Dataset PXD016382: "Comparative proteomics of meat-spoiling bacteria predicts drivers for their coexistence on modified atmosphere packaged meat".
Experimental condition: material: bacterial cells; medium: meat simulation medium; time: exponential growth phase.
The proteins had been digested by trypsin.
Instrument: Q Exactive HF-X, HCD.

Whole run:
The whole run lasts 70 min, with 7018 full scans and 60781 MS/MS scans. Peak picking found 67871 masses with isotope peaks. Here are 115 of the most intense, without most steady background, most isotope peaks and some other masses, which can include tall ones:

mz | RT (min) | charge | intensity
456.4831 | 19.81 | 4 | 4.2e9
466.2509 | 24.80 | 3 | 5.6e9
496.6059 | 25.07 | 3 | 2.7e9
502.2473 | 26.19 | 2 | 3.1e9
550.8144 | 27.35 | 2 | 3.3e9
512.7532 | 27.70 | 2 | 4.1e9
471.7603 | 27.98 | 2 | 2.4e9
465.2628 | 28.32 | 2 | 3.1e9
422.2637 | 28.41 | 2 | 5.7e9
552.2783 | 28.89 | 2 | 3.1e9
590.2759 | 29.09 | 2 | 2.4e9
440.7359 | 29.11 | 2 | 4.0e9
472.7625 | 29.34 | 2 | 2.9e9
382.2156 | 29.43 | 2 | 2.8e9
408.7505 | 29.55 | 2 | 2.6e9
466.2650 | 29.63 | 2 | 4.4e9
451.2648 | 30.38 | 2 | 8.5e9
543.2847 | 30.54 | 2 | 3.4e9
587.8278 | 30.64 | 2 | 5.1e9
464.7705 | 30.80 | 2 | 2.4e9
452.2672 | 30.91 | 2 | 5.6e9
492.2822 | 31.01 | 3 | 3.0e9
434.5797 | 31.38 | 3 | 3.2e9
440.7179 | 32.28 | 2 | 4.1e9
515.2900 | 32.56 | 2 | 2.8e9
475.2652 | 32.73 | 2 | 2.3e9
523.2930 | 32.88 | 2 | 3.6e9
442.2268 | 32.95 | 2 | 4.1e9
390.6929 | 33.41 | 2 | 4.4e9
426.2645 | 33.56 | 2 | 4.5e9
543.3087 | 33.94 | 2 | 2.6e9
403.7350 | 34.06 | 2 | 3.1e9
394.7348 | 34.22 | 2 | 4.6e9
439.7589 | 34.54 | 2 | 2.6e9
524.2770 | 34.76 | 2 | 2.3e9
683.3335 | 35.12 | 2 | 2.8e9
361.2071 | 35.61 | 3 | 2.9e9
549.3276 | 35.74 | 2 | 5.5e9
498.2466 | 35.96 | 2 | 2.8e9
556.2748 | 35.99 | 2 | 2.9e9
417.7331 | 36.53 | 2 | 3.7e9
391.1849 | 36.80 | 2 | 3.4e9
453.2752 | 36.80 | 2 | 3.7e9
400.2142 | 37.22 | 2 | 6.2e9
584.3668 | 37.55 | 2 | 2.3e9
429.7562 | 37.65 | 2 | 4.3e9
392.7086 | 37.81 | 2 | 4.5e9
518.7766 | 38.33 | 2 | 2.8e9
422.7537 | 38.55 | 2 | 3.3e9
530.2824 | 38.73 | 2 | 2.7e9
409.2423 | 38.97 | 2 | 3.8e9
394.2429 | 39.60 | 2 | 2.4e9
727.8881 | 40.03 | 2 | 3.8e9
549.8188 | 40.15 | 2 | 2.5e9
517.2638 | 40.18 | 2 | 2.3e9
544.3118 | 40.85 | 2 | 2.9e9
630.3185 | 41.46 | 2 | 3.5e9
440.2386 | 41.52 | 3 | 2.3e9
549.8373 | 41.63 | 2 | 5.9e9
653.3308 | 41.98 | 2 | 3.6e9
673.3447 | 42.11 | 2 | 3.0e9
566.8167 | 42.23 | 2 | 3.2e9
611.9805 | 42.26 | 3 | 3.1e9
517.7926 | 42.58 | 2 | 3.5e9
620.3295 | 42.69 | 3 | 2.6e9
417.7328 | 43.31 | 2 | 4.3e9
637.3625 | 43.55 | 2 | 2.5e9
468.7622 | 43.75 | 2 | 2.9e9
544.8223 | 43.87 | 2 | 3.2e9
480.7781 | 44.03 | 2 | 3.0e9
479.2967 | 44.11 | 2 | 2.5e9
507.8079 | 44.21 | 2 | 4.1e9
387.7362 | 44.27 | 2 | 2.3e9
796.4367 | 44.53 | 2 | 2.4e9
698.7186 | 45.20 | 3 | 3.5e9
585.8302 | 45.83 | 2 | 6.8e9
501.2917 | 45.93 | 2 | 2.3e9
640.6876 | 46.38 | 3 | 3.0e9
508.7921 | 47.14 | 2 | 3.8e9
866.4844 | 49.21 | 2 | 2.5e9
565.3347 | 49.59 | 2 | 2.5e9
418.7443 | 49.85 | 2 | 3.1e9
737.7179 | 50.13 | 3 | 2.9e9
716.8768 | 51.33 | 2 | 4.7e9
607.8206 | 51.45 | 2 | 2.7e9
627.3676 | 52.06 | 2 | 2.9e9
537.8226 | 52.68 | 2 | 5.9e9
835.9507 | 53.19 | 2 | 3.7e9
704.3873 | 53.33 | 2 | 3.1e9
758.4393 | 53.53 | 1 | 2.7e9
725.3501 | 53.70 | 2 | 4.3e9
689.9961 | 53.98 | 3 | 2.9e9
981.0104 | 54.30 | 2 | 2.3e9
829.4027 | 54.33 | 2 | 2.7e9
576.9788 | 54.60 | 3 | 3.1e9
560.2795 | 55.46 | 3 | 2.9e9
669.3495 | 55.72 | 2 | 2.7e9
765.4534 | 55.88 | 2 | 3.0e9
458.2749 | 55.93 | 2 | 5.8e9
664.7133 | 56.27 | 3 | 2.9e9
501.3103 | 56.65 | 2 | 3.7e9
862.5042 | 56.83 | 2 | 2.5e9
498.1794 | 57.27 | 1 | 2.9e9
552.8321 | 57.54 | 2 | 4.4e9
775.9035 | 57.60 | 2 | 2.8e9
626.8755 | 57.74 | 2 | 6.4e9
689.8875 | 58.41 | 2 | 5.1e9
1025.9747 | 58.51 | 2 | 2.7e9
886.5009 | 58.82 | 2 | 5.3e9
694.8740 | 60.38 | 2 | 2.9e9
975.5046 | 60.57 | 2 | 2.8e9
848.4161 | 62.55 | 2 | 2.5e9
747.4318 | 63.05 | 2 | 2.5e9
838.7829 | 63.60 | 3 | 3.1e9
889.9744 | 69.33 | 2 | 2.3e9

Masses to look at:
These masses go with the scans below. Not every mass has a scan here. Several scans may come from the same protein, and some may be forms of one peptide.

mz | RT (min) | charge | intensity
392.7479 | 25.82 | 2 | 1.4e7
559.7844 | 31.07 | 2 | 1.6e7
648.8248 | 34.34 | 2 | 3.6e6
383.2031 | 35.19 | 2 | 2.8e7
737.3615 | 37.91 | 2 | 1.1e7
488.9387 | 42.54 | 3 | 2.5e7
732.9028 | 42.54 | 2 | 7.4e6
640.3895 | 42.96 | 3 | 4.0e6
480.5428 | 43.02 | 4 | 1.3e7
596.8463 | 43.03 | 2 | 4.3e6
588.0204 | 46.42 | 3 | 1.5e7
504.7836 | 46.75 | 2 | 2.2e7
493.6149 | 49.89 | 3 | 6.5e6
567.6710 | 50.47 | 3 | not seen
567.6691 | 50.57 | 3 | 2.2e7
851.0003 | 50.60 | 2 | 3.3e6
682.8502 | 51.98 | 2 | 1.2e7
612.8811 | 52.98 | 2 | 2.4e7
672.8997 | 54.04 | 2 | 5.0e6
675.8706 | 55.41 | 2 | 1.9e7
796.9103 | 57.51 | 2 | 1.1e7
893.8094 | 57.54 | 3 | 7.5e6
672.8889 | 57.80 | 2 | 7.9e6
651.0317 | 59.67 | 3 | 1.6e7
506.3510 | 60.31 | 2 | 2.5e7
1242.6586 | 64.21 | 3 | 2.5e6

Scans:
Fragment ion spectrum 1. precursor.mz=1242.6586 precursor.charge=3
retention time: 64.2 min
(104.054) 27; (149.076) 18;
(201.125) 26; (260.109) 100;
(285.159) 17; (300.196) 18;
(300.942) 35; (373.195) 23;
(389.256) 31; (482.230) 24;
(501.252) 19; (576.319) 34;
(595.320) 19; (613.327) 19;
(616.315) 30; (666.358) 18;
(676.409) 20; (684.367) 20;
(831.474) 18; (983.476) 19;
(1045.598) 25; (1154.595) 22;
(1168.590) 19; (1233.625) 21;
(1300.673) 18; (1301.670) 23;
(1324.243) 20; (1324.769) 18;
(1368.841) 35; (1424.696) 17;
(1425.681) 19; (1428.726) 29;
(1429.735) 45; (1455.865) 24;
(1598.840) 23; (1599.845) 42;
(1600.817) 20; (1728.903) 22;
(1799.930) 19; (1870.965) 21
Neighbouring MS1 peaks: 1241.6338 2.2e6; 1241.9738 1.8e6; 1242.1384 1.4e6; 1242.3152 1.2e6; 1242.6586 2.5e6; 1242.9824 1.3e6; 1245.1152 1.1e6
Fragment matches:
ion	m/z
b2	260.109
y12	1368.841
immonium M	104.054
y9	1045.598
y13	1455.865
b3	373.195
y12-NH3++	676.409
b5	501.252
internal LSV	300.196
y7	831.474
Leading candidate: MQIGASEDMDPIGIHTADSLSVSPILTIQDQLISK at M+2
How sure: 0.60

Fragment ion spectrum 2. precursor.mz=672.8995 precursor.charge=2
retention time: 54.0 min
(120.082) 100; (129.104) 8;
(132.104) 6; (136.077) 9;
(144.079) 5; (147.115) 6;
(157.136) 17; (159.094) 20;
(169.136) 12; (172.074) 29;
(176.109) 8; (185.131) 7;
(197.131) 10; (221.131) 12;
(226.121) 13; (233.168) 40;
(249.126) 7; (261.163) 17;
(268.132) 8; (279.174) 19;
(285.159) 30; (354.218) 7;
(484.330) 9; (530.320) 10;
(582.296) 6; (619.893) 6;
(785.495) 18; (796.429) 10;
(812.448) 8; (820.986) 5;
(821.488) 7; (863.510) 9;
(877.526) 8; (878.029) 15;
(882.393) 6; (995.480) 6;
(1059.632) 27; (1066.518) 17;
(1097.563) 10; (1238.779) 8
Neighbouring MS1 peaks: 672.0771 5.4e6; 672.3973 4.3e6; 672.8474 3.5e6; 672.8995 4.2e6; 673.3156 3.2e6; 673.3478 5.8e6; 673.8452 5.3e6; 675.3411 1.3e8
Fragment matches:
ion	m/z
b3	285.159
b2	172.074
y9	1059.632
y9++	530.320
immonium Y	136.077
y7	863.510
b3-NH3	268.132
y1-H2O	129.104
y1	147.115
a2	144.079
Leading candidate: NGLPVINNYVLK at M+1
How sure: 0.70

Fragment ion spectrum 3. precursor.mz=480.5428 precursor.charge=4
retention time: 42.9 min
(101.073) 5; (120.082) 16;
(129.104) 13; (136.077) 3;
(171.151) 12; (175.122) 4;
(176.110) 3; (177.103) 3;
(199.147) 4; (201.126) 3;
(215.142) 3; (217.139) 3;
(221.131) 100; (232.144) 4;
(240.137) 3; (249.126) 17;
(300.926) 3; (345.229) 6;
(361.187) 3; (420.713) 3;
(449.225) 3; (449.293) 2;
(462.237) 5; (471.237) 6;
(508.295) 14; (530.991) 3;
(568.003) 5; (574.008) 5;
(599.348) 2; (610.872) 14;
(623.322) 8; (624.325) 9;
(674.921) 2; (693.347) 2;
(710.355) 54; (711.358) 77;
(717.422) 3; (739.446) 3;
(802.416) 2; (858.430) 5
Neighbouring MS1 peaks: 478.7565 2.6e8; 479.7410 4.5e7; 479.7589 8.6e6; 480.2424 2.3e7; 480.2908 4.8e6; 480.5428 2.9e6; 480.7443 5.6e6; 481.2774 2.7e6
Fragment matches:
ion	m/z
y11++	610.872
a2	171.151
immonium Q	101.073
y15+++	574.008
y1	175.122
b2	199.147
y13++	739.446
y14+++	530.991
y12++	674.921
y5	599.348
Leading candidate: VVELEKPQAIVIPGNRR at M+1
How sure: 0.90

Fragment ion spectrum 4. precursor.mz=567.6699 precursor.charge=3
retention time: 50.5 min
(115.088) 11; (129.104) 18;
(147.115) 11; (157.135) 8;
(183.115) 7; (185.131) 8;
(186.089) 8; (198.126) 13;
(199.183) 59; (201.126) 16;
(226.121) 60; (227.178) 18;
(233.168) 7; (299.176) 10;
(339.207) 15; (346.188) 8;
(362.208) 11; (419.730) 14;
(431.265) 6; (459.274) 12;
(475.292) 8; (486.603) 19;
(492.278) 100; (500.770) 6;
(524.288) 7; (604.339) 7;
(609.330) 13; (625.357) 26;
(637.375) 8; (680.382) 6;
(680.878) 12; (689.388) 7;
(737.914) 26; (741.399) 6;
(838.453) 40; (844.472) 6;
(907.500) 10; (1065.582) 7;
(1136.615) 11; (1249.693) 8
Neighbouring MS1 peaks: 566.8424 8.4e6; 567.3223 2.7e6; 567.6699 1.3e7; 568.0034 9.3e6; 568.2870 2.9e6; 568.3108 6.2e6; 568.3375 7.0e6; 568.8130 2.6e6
Fragment matches:
ion	m/z
y13+++	492.278
internal PQ	226.121
a2	199.183
y7	838.453
y13++	737.914
y11++	625.357
b2	227.178
y1-H2O	129.104
internal IS	201.126
internal IPQ	339.207
y7++	419.730
internal PQ-CO	198.126
y12-NH3++	680.878
y1	147.115
y10	1136.615
y3	362.208
internal IAN	299.176
internal IA-CO	157.135
internal PQIANL	637.375
internal AN	186.089
internal IA	185.131
y4	475.292
y5	604.339
y9-H2O++	524.288
y12++	689.388
y9	1065.582
internal IS-H2O	183.115
y12-H2O++	680.382
y6	741.399
Leading candidate: IIPQIANLPHEISQK
How sure: 0.99

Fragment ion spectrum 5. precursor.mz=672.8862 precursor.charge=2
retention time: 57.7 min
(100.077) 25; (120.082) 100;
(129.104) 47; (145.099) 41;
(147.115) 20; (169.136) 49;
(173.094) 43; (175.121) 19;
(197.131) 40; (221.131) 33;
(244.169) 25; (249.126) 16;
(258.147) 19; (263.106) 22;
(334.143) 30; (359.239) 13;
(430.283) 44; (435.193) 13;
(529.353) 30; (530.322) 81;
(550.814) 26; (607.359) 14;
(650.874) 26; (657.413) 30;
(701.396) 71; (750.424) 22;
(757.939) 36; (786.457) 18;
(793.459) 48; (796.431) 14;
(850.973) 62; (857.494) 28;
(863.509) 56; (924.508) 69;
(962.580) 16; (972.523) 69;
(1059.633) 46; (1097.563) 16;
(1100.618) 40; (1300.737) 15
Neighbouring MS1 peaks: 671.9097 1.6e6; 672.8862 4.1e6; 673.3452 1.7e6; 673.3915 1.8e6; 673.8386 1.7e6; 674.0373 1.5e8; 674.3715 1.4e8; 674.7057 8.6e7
Fragment matches:
ion	m/z
y9++	530.322
y7	863.509
y1-H2O	129.104
y9	1059.633
y6	750.424
y1	147.115
a3	258.147
y8	962.580
Leading candidate: N[Deamidated]GLPVINNYVLK
How sure: 0.85

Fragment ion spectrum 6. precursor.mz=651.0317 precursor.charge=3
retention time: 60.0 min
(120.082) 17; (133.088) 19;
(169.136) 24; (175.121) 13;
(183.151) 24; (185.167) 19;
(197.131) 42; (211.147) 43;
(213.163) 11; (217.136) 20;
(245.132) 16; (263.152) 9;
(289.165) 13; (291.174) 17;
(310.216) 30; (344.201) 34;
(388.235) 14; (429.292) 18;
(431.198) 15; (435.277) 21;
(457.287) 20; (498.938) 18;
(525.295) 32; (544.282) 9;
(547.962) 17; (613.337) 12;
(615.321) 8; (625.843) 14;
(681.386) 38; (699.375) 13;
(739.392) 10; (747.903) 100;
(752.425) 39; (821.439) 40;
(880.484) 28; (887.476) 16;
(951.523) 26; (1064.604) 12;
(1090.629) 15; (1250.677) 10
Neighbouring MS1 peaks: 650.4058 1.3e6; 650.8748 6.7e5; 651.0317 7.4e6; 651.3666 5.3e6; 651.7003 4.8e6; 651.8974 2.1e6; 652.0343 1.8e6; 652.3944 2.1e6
Fragment matches:
ion	m/z
y14++	747.903
b2	211.147
internal PV	197.131
y15++	821.439
y7	752.425
y6	681.386
internal PVF	344.201
y4	525.295
b3	310.216
y8	880.484
y9	951.523
internal PV-CO	169.136
a2	183.151
b4	457.287
internal FP-CO	217.136
a4	429.292
immonium F	120.082
y15+++	547.962
internal FP	245.132
b8	887.476
internal PFGE	431.198
y12++	625.843
y3	388.235
y13++	699.375
y1	175.121
y2	289.165
y17+++	613.337
y10	1064.604
y12	1250.677
y14-NH3++	739.392
y4++	263.152
internal PFGEL	544.282
internal PFGELA	615.321
Leading candidate: LPVFPFGELAQAGVHVNR
How sure: 0.99

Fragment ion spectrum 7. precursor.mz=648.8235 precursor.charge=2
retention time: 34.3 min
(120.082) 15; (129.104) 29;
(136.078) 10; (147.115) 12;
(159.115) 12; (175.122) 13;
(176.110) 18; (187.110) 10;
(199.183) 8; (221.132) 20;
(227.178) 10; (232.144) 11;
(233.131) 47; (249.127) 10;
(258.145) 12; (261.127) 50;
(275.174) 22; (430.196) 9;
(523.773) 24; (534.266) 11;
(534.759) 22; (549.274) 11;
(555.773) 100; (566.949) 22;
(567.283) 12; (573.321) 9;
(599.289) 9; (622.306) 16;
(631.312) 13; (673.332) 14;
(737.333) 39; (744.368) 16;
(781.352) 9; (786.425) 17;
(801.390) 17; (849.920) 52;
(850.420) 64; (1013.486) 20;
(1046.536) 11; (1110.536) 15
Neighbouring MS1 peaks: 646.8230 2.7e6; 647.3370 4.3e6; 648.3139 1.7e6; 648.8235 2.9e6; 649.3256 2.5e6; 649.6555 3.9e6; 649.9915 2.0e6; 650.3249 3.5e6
Fragment matches:
ion	m/z
y9++	555.773
y7	850.420
y6	737.333
y9-CH4SO++	523.773
y8	1013.486
y7-CH4SO	786.425
y5	622.306
y9	1110.536
y6-CH4SO	673.332
y1	175.122
a2	159.115
y9-CH4SO	1046.536
b2	187.110
immonium Y	136.078
y10++	599.289
Leading candidate: VSPYIDQM[Oxidation]ATR
How sure: 0.99

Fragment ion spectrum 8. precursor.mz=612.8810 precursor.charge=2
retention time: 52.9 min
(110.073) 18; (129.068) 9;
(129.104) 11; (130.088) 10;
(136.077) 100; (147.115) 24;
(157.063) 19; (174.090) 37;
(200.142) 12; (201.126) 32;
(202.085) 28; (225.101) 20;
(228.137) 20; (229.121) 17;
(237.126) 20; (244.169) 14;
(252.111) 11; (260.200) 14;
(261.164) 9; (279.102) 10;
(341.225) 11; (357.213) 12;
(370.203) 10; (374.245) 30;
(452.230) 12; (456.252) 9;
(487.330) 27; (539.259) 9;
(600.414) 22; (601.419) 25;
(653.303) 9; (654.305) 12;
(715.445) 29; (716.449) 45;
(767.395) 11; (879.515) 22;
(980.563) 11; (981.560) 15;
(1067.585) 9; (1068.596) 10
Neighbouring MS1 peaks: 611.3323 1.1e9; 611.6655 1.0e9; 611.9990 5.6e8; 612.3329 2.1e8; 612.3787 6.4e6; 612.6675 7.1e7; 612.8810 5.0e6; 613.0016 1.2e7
Fragment matches:
ion	m/z
a2	201.126
y1	147.115
b2	229.121
b9 M+1	981.560
y2	244.169
b9	980.563
y1-H2O	129.104
y1-NH3	130.088
Leading candidate: DLGQQVIILPK at M+1
How sure: 0.30

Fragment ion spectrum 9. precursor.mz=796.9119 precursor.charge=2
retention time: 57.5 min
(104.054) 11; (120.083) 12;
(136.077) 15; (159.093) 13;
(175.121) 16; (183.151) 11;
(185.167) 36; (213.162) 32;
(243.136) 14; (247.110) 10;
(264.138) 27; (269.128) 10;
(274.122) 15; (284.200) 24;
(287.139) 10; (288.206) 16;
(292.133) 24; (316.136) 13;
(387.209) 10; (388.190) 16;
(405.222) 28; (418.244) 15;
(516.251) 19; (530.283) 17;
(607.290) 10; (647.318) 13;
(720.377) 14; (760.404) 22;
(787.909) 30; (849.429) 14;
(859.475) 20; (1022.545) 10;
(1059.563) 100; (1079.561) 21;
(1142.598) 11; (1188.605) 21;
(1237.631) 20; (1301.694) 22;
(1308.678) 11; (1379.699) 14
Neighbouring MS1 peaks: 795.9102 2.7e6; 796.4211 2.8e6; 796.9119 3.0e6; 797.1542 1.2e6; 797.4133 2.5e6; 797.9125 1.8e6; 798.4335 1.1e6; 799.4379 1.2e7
Fragment matches:
ion	m/z
y9	1059.563
prec-H2O++	787.909
b3	405.222
a2	264.138
b2	292.133
y11	1301.694
y10	1188.605
b4-H2O	516.251
y9++	530.283
y1	175.121
b3-NH3	388.190
immonium Y	136.077
b2-H2O	274.122
internal LE	243.136
y6	720.377
y7	849.429
immonium M	104.054
b3-H2O	387.209
y5	607.290
Leading candidate: QYLEPLEISDVMR
How sure: 0.99
Probable second peptide in the scan: IVAAGTGYVLNDGSVR [z=2] - b2 213.162, b3 284.200, y4 418.244, y6 647.318, y7 760.404, y8 859.475, y9 1022.545, y10 1079.561, y12 1237.631, y14 1379.699

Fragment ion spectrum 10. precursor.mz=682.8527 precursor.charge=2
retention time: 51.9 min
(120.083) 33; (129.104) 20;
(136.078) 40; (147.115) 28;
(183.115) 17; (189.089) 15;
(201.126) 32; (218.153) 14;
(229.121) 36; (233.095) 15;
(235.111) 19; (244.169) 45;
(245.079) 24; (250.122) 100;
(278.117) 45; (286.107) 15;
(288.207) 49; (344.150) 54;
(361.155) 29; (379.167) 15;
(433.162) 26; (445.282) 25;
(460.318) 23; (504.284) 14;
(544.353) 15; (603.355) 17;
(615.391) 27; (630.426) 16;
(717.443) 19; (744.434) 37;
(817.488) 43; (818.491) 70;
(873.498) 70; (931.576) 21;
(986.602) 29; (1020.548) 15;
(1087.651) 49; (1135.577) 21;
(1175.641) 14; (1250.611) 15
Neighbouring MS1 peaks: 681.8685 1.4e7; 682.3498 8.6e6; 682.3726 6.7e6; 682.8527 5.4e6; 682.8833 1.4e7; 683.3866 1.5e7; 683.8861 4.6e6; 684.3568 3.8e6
Fragment matches:
ion	m/z
b3	344.150
y7	744.434
b2	229.121
immonium F	120.083
a2	201.126
y1	147.115
y6	615.391
y4	445.282
y10	1135.577
y1-H2O	129.104
y9	1020.548
y11	1250.611
y5	544.353
y2	218.153
Leading candidate: LDDFEEAVNLAK at M+1
How sure: 0.99

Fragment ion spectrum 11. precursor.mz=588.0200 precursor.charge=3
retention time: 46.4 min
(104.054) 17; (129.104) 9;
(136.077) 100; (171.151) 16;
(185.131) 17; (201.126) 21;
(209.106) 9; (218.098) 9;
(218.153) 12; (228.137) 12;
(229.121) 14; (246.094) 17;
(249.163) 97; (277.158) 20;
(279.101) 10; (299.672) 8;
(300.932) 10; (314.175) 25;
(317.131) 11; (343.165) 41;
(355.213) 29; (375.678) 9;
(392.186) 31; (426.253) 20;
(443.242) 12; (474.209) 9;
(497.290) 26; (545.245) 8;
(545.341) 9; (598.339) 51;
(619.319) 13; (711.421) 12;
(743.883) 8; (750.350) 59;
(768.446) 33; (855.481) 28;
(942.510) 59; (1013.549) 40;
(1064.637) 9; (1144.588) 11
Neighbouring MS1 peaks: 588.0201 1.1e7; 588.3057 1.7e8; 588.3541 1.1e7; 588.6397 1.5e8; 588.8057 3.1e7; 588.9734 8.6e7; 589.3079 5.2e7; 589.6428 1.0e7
Fragment matches:
ion	m/z
a2	171.151
y4	443.242
y10	1064.637
Leading candidate: VVELEKPQAIVIPGNR
How sure: 0.60

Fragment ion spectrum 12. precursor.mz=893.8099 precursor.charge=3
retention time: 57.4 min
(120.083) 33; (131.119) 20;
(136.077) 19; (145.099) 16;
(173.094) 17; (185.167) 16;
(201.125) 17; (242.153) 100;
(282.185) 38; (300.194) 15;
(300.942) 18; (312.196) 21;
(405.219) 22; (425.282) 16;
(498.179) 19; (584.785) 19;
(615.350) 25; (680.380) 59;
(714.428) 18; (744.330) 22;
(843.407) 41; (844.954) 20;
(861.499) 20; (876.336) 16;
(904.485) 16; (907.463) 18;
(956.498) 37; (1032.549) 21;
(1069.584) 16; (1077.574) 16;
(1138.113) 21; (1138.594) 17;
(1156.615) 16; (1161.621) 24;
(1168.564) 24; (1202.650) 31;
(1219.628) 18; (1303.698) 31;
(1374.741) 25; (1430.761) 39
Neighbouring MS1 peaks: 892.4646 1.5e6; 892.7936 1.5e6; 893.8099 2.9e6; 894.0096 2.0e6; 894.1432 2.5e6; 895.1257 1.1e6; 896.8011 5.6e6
Fragment matches:
ion	m/z
b2	242.153
y6	680.380
b3	405.219
internal PTI	312.196
y21++	1138.113
immonium Y	136.077
y22++	1219.628
internal PTII	425.282
Leading candidate: LQYPTIIMNNNPSDATLLPHLADK
How sure: 0.60

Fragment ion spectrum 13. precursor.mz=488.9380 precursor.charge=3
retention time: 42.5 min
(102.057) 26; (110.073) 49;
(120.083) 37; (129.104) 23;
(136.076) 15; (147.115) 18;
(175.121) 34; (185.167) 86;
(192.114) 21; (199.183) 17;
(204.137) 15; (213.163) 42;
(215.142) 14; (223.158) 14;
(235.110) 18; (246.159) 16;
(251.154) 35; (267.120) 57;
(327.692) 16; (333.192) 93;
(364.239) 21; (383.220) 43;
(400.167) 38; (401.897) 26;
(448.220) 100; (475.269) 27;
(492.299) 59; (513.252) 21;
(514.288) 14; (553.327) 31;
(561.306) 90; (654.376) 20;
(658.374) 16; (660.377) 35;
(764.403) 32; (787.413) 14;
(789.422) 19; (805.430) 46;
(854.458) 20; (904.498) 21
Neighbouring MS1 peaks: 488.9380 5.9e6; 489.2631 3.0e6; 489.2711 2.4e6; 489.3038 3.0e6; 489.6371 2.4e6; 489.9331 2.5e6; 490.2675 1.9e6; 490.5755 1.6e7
Fragment matches:
ion	m/z
y4	448.220
y3	333.192
y5	561.306
internal VI-CO	185.167
b4	492.299
immonium H	110.073
b7	805.430
internal VI	213.163
y6	660.377
b2	251.154
y1	175.121
b4-NH3	475.269
immonium E	102.057
b3	364.239
b8	904.498
y7	789.422
b6-H2O	658.374
a2	223.158
b7-H2O	787.413
Leading candidate: LHLQPSEVIDGTR
How sure: 0.99

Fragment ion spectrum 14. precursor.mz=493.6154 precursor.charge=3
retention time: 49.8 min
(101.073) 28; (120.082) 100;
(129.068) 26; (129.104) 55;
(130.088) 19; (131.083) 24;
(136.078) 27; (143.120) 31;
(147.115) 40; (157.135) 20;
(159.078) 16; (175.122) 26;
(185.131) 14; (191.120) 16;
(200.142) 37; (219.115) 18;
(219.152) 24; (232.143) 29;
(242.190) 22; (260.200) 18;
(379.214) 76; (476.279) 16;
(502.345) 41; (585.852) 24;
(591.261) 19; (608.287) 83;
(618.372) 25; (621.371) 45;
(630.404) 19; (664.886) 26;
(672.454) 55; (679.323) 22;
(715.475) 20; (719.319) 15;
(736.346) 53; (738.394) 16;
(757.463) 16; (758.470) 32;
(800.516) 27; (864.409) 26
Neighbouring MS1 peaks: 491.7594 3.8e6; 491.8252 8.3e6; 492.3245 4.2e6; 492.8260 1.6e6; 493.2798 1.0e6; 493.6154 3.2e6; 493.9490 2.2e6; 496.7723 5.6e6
Fragment matches:
ion	m/z
immonium F	120.082
y5	608.287
y3	379.214
b6	672.454
y7	736.346
b4	502.345
y2	232.143
internal GA-CO	101.073
b8	800.516
internal GA	129.068
y1	175.122
y9	864.409
b2	242.190
y6	679.323
y5-NH3	591.261
y7-NH3	719.319
Leading candidate: KILFIGAGANDFGR
How sure: 0.99

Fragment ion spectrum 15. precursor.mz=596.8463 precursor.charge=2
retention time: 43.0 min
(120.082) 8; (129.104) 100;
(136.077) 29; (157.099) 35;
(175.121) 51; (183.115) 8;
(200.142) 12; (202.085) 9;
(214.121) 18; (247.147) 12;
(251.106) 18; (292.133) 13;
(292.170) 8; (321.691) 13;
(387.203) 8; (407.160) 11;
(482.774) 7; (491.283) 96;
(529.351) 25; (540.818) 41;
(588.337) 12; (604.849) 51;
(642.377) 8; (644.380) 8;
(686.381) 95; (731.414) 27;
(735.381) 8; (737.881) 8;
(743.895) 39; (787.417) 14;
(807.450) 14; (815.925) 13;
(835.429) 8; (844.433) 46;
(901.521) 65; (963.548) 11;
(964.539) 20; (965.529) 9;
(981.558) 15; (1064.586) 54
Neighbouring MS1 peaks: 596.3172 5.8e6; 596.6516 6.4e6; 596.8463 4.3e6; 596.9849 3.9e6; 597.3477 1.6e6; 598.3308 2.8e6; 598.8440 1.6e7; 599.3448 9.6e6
Fragment matches:
ion	m/z
y9	901.521
y10	1064.586
y1	175.121
immonium Y	136.077
y7	731.414
y5	529.351
prec-NH3++	588.337
b2	292.170
y6	644.380
Leading candidate: KYGLSDGLLAR
How sure: 0.99

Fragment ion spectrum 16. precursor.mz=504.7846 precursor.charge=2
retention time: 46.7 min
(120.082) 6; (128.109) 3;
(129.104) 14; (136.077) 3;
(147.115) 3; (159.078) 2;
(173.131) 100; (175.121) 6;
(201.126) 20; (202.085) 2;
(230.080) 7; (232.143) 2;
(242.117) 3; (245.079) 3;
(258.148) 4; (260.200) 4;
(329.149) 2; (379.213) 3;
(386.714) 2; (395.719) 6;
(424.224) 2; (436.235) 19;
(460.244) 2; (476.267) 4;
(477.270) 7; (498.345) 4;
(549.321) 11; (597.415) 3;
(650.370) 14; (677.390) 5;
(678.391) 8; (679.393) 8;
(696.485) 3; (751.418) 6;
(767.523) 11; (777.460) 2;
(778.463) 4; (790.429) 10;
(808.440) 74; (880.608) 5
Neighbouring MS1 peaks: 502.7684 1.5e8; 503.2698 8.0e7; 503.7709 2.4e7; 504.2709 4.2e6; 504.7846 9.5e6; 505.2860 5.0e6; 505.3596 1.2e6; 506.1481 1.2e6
Fragment matches:
ion	m/z
a2	173.131
y8	808.440
b2	201.126
y4	436.235
y6	650.370
y5	549.321
y8-H2O	790.429
y7	751.418
immonium F	120.082
y8-H2O++	395.719
y1	175.121
b3	258.148
y3	379.213
b5	460.244
internal GT	159.078
y2	232.143
Leading candidate: SIGTTLGFGR
How sure: 0.99

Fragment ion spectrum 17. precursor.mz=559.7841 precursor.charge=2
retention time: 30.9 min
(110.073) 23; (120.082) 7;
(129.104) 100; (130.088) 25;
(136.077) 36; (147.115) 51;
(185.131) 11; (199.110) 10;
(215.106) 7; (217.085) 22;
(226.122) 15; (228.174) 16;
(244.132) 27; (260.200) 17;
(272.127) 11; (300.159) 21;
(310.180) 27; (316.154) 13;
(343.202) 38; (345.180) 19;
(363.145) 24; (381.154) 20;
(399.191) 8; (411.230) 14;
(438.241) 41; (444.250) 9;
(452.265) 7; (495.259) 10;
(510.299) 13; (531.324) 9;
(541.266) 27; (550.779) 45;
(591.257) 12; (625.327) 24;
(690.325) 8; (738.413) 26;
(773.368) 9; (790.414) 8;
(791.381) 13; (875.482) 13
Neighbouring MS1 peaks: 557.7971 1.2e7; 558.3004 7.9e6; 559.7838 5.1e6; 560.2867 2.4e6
Fragment matches:
ion	m/z
y1-H2O	129.104
y1	147.115
prec-H2O++	550.779
y7++	438.241
immonium Y	136.077
y2	310.180
y6	738.413
y1-NH3	130.088
y5	625.327
b3-H2O	363.145
immonium H	110.073
b3	381.154
y3	411.230
internal DVT	316.154
y4	510.299
y7	875.482
b7-H2O	791.381
b5-H2O	591.257
y8++	495.259
b6-H2O	690.325
internal DV	215.106
Leading candidate: ENHIDVTYK
How sure: 0.99

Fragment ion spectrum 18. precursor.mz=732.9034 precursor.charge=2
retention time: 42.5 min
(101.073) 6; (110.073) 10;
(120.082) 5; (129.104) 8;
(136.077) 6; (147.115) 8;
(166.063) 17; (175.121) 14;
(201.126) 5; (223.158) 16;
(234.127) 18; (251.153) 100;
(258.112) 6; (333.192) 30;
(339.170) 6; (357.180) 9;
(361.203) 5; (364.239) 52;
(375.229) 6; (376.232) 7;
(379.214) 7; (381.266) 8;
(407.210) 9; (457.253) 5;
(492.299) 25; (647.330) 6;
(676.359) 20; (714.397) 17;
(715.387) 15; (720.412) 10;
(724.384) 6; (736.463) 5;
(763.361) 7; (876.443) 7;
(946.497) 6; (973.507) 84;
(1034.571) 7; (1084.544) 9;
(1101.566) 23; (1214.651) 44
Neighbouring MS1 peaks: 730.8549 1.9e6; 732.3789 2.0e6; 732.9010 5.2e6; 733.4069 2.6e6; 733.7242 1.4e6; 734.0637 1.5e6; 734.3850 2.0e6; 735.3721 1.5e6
The same neutral mass as scan 13, in a different charge state and at about the same time. Recurring here: that scan's b2, b3, b4, y1 and y3.
Fragment matches:
ion	m/z
b2	251.153
y9	973.507
b3	364.239
y11	1214.651
y3	333.192
b4	492.299
y10	1101.566
y12++	676.359
a2	223.158
y1	175.121
immonium H	110.073
y10-NH3	1084.544
internal HLQ	379.214
immonium Q	101.073
prec-NH3++	724.384
Leading candidate: LHLQPSEVIDGTR
How sure: 0.99

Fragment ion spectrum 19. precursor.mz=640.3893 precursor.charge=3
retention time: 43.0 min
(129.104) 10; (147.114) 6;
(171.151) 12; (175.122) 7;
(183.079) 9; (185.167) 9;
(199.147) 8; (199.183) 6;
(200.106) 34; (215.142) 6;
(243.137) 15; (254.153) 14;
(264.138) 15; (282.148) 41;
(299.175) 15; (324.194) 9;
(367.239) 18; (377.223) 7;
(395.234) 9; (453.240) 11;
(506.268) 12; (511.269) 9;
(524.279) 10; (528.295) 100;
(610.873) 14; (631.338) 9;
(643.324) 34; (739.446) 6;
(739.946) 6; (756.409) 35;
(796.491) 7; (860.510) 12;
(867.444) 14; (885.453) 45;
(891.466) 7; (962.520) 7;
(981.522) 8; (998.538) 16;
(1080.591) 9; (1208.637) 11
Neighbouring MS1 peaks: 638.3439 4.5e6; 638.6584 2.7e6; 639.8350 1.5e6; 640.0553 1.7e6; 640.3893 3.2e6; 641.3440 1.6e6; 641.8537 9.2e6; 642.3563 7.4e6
Fragment matches:
ion	m/z
y4-NH3++	243.137
y11++	610.873
a2	171.151
y15++	860.510
b2	199.147
y1	175.122
y13++ M+1	739.946
y13++	739.446
Leading candidate: VVELEKPQAIVIPGNRR at M+1
How sure: 0.80

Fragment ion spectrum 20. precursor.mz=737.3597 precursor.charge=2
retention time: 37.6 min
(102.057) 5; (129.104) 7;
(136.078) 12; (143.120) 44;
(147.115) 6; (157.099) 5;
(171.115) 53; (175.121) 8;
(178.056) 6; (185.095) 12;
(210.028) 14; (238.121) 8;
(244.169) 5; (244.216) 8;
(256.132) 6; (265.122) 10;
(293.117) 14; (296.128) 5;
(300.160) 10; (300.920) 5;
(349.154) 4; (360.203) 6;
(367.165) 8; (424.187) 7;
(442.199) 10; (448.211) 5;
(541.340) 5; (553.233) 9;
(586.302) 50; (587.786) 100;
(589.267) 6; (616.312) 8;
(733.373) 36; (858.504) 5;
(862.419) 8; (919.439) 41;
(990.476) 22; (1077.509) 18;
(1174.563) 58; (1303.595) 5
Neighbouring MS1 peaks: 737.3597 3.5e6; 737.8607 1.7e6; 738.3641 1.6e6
Fragment matches:
ion	m/z
y11++	587.786
y11	1174.563
b2	171.115
y5	586.302
a2	143.120
y8	919.439
y6	733.373
y9	990.476
y10	1077.509
internal PS	185.095
internal PSAGE	442.199
b3	300.160
y7	862.419
y1	175.121
internal PSA-H2O	238.121
internal PSA	256.132
internal PSAGEF	589.267
y3	360.203
internal PS-CO	157.099
immonium E	102.057
Leading candidate: AVEPSAGEFPENAR
How sure: 0.99

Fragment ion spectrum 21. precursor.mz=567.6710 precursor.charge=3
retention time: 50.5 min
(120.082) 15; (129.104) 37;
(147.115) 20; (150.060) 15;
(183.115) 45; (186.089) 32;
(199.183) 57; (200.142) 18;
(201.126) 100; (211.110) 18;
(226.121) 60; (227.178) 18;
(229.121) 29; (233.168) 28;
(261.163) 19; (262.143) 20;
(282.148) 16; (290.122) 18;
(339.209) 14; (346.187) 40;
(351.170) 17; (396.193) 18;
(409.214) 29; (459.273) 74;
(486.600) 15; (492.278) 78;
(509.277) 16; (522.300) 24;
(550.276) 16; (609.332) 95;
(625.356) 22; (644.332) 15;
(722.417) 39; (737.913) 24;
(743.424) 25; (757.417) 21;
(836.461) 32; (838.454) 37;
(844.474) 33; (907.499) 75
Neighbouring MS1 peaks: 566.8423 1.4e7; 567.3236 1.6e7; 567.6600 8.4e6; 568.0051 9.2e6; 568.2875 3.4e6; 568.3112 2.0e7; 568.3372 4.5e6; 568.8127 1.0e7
Same precursor as scan 4 and at about the same time. Recurring here: scan 4's b2, y1, y7, y11++, y13++ and y13+++.
Fragment matches:
ion	m/z
y13+++	492.278
a2	199.183
y7	838.454
y1-H2O	129.104
y13++	737.913
y11++	625.356
y1	147.115
b2	227.178
Leading candidate: IIPQIANLPHEISQK
How sure: 0.90
Probable second peptide in the scan: AKDIDTIVTGNILGNR [z=3] - b2 200.142, y3 346.187, y4 459.273, b6 644.332, y7 743.424, b7 757.417, y8 844.474

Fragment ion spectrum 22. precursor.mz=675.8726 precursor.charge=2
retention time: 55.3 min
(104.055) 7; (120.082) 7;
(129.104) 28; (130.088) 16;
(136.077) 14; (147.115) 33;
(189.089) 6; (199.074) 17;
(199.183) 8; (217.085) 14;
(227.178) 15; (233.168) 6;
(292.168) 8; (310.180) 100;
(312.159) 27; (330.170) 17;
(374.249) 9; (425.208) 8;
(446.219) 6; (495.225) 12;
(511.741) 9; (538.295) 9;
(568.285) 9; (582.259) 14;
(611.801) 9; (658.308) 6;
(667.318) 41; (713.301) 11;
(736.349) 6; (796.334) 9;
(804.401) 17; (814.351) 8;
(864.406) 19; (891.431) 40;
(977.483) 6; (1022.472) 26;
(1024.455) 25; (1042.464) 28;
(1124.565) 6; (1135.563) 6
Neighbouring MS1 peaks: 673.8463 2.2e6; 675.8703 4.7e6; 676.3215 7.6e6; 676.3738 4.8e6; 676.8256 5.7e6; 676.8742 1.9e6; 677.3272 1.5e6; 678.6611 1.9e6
Against scan 14, this peptide measures about 128.09 Da lighter. The peaks in common include scan 14's y7 and y9. Shifted by that mass: that scan's b4 to 374.249 (b3 here).
Fragment matches:
ion	m/z
y9	864.406
b2	227.178
b3	374.249
a2	199.183
immonium F	120.082
y11	1124.565
y7	736.349
y10	977.483
Leading candidate: ILFIGAGANDFGR
How sure: 0.90

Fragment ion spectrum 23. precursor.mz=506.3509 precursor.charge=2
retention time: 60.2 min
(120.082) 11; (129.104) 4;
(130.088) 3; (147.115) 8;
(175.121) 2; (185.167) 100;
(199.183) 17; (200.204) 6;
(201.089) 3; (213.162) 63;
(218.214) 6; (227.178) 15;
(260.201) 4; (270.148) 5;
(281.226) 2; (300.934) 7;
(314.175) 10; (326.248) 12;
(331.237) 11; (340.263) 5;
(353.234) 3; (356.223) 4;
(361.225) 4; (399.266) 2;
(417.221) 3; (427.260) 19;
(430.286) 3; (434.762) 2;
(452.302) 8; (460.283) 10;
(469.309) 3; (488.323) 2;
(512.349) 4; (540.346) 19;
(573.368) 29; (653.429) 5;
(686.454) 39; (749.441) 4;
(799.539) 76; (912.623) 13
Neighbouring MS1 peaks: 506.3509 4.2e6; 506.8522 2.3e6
Fragment matches:
ion	m/z
a2	185.167
y7	799.539
b2	213.162
y6	686.454
y5	573.368
internal LIEA	427.260
internal LL-CO	199.183
internal LL	227.178
y8	912.623
b3	326.248
y3	331.237
internal IEA	314.175
y4	460.283
y1	147.115
internal LLL	340.263
y2	260.201
y1-H2O	129.104
internal LIE	356.223
internal LLIE	469.309
y1-NH3	130.088
internal EA	201.089
Leading candidate: VLLLIEAIK
How sure: 0.99

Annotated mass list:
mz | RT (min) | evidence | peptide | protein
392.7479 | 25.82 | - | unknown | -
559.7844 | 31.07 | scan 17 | ENHIDVTYK | ATP-grasp domain-containing protein (A0AB35FX43)
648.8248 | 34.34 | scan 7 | VSPYIDQM[Oxidation]ATR | ATP-grasp domain-containing protein (A0AB35FX43)
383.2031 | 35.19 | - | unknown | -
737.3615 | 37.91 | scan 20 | AVEPSAGEFPENAR | ATP-grasp domain-containing protein (A0AB35FX43)
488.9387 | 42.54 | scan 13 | LHLQPSEVIDGTR | ATP-grasp domain-containing protein (A0AB35FX43)
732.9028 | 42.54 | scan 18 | LHLQPSEVIDGTR | ATP-grasp domain-containing protein (A0AB35FX43)
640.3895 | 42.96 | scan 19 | VVELEKPQAIVIPGNRR at M+1 (uncertain) | ATP-grasp domain-containing protein (A0AB35FX43), if the peptide is right
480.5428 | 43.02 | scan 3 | VVELEKPQAIVIPGNRR at M+1 | ATP-grasp domain-containing protein (A0AB35FX43)
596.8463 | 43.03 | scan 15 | KYGLSDGLLAR | ATP-grasp domain-containing protein (A0AB35FX43)
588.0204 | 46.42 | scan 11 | VVELEKPQAIVIPGNR (uncertain) | ATP-grasp domain-containing protein (A0AB35FX43), if the peptide is right
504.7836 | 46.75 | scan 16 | SIGTTLGFGR | ATP-grasp domain-containing protein (A0AB35FX43)
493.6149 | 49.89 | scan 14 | KILFIGAGANDFGR | ATP-grasp domain-containing protein (A0AB35FX43)
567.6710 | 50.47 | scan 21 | IIPQIANLPHEISQK | ATP-grasp domain-containing protein (A0AB35FX43)
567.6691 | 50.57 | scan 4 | IIPQIANLPHEISQK | ATP-grasp domain-containing protein (A0AB35FX43)
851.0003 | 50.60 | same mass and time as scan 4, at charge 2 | IIPQIANLPHEISQK | ATP-grasp domain-containing protein (A0AB35FX43)
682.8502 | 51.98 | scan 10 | LDDFEEAVNLAK at M+1 | ATP-grasp domain-containing protein (A0AB35FX43)
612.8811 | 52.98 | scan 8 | DLGQQVIILPK at M+1 (only a guess) | ATP-grasp domain-containing protein (A0AB35FX43), if the peptide is right
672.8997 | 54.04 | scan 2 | NGLPVINNYVLK at M+1 (uncertain) | ATP-grasp domain-containing protein (A0AB35FX43), if the peptide is right
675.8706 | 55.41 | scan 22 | ILFIGAGANDFGR | ATP-grasp domain-containing protein (A0AB35FX43)
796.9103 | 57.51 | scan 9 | QYLEPLEISDVMR | ATP-grasp domain-containing protein (A0AB35FX43)
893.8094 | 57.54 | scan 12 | LQYPTIIMNNNPSDATLLPHLADK (uncertain) | ATP-grasp domain-containing protein (A0AB35FX43), if the peptide is right
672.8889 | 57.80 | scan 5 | N[Deamidated]GLPVINNYVLK | ATP-grasp domain-containing protein (A0AB35FX43)
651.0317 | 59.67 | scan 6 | LPVFPFGELAQAGVHVNR | ATP-grasp domain-containing protein (A0AB35FX43)
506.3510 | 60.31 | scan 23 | VLLLIEAIK | ATP-grasp domain-containing protein (A0AB35FX43)
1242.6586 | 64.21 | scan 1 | MQIGASEDMDPIGIHTADSLSVSPILTIQDQLISK at M+2 (uncertain) | ATP-grasp domain-containing protein (A0AB35FX43), if the peptide is right

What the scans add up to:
- Scans 3, 4, 5, 6, 7, 9, 10, 13, 14, 15, 16, 17, 18, 20, 21, 22 and 23: 15 peptides of ATP-grasp domain-containing protein (KII88_00955, A0AB35FX43). These scans cover residues 12-25, 142-153, 188-199, 302-312, 361-378, 386-395, 440-448, 495-505, 520-542, 616-645, 704-718 and 814-826 of its 837 residues. Scans 1, 2, 8, 11, 12 and 19 may belong here too.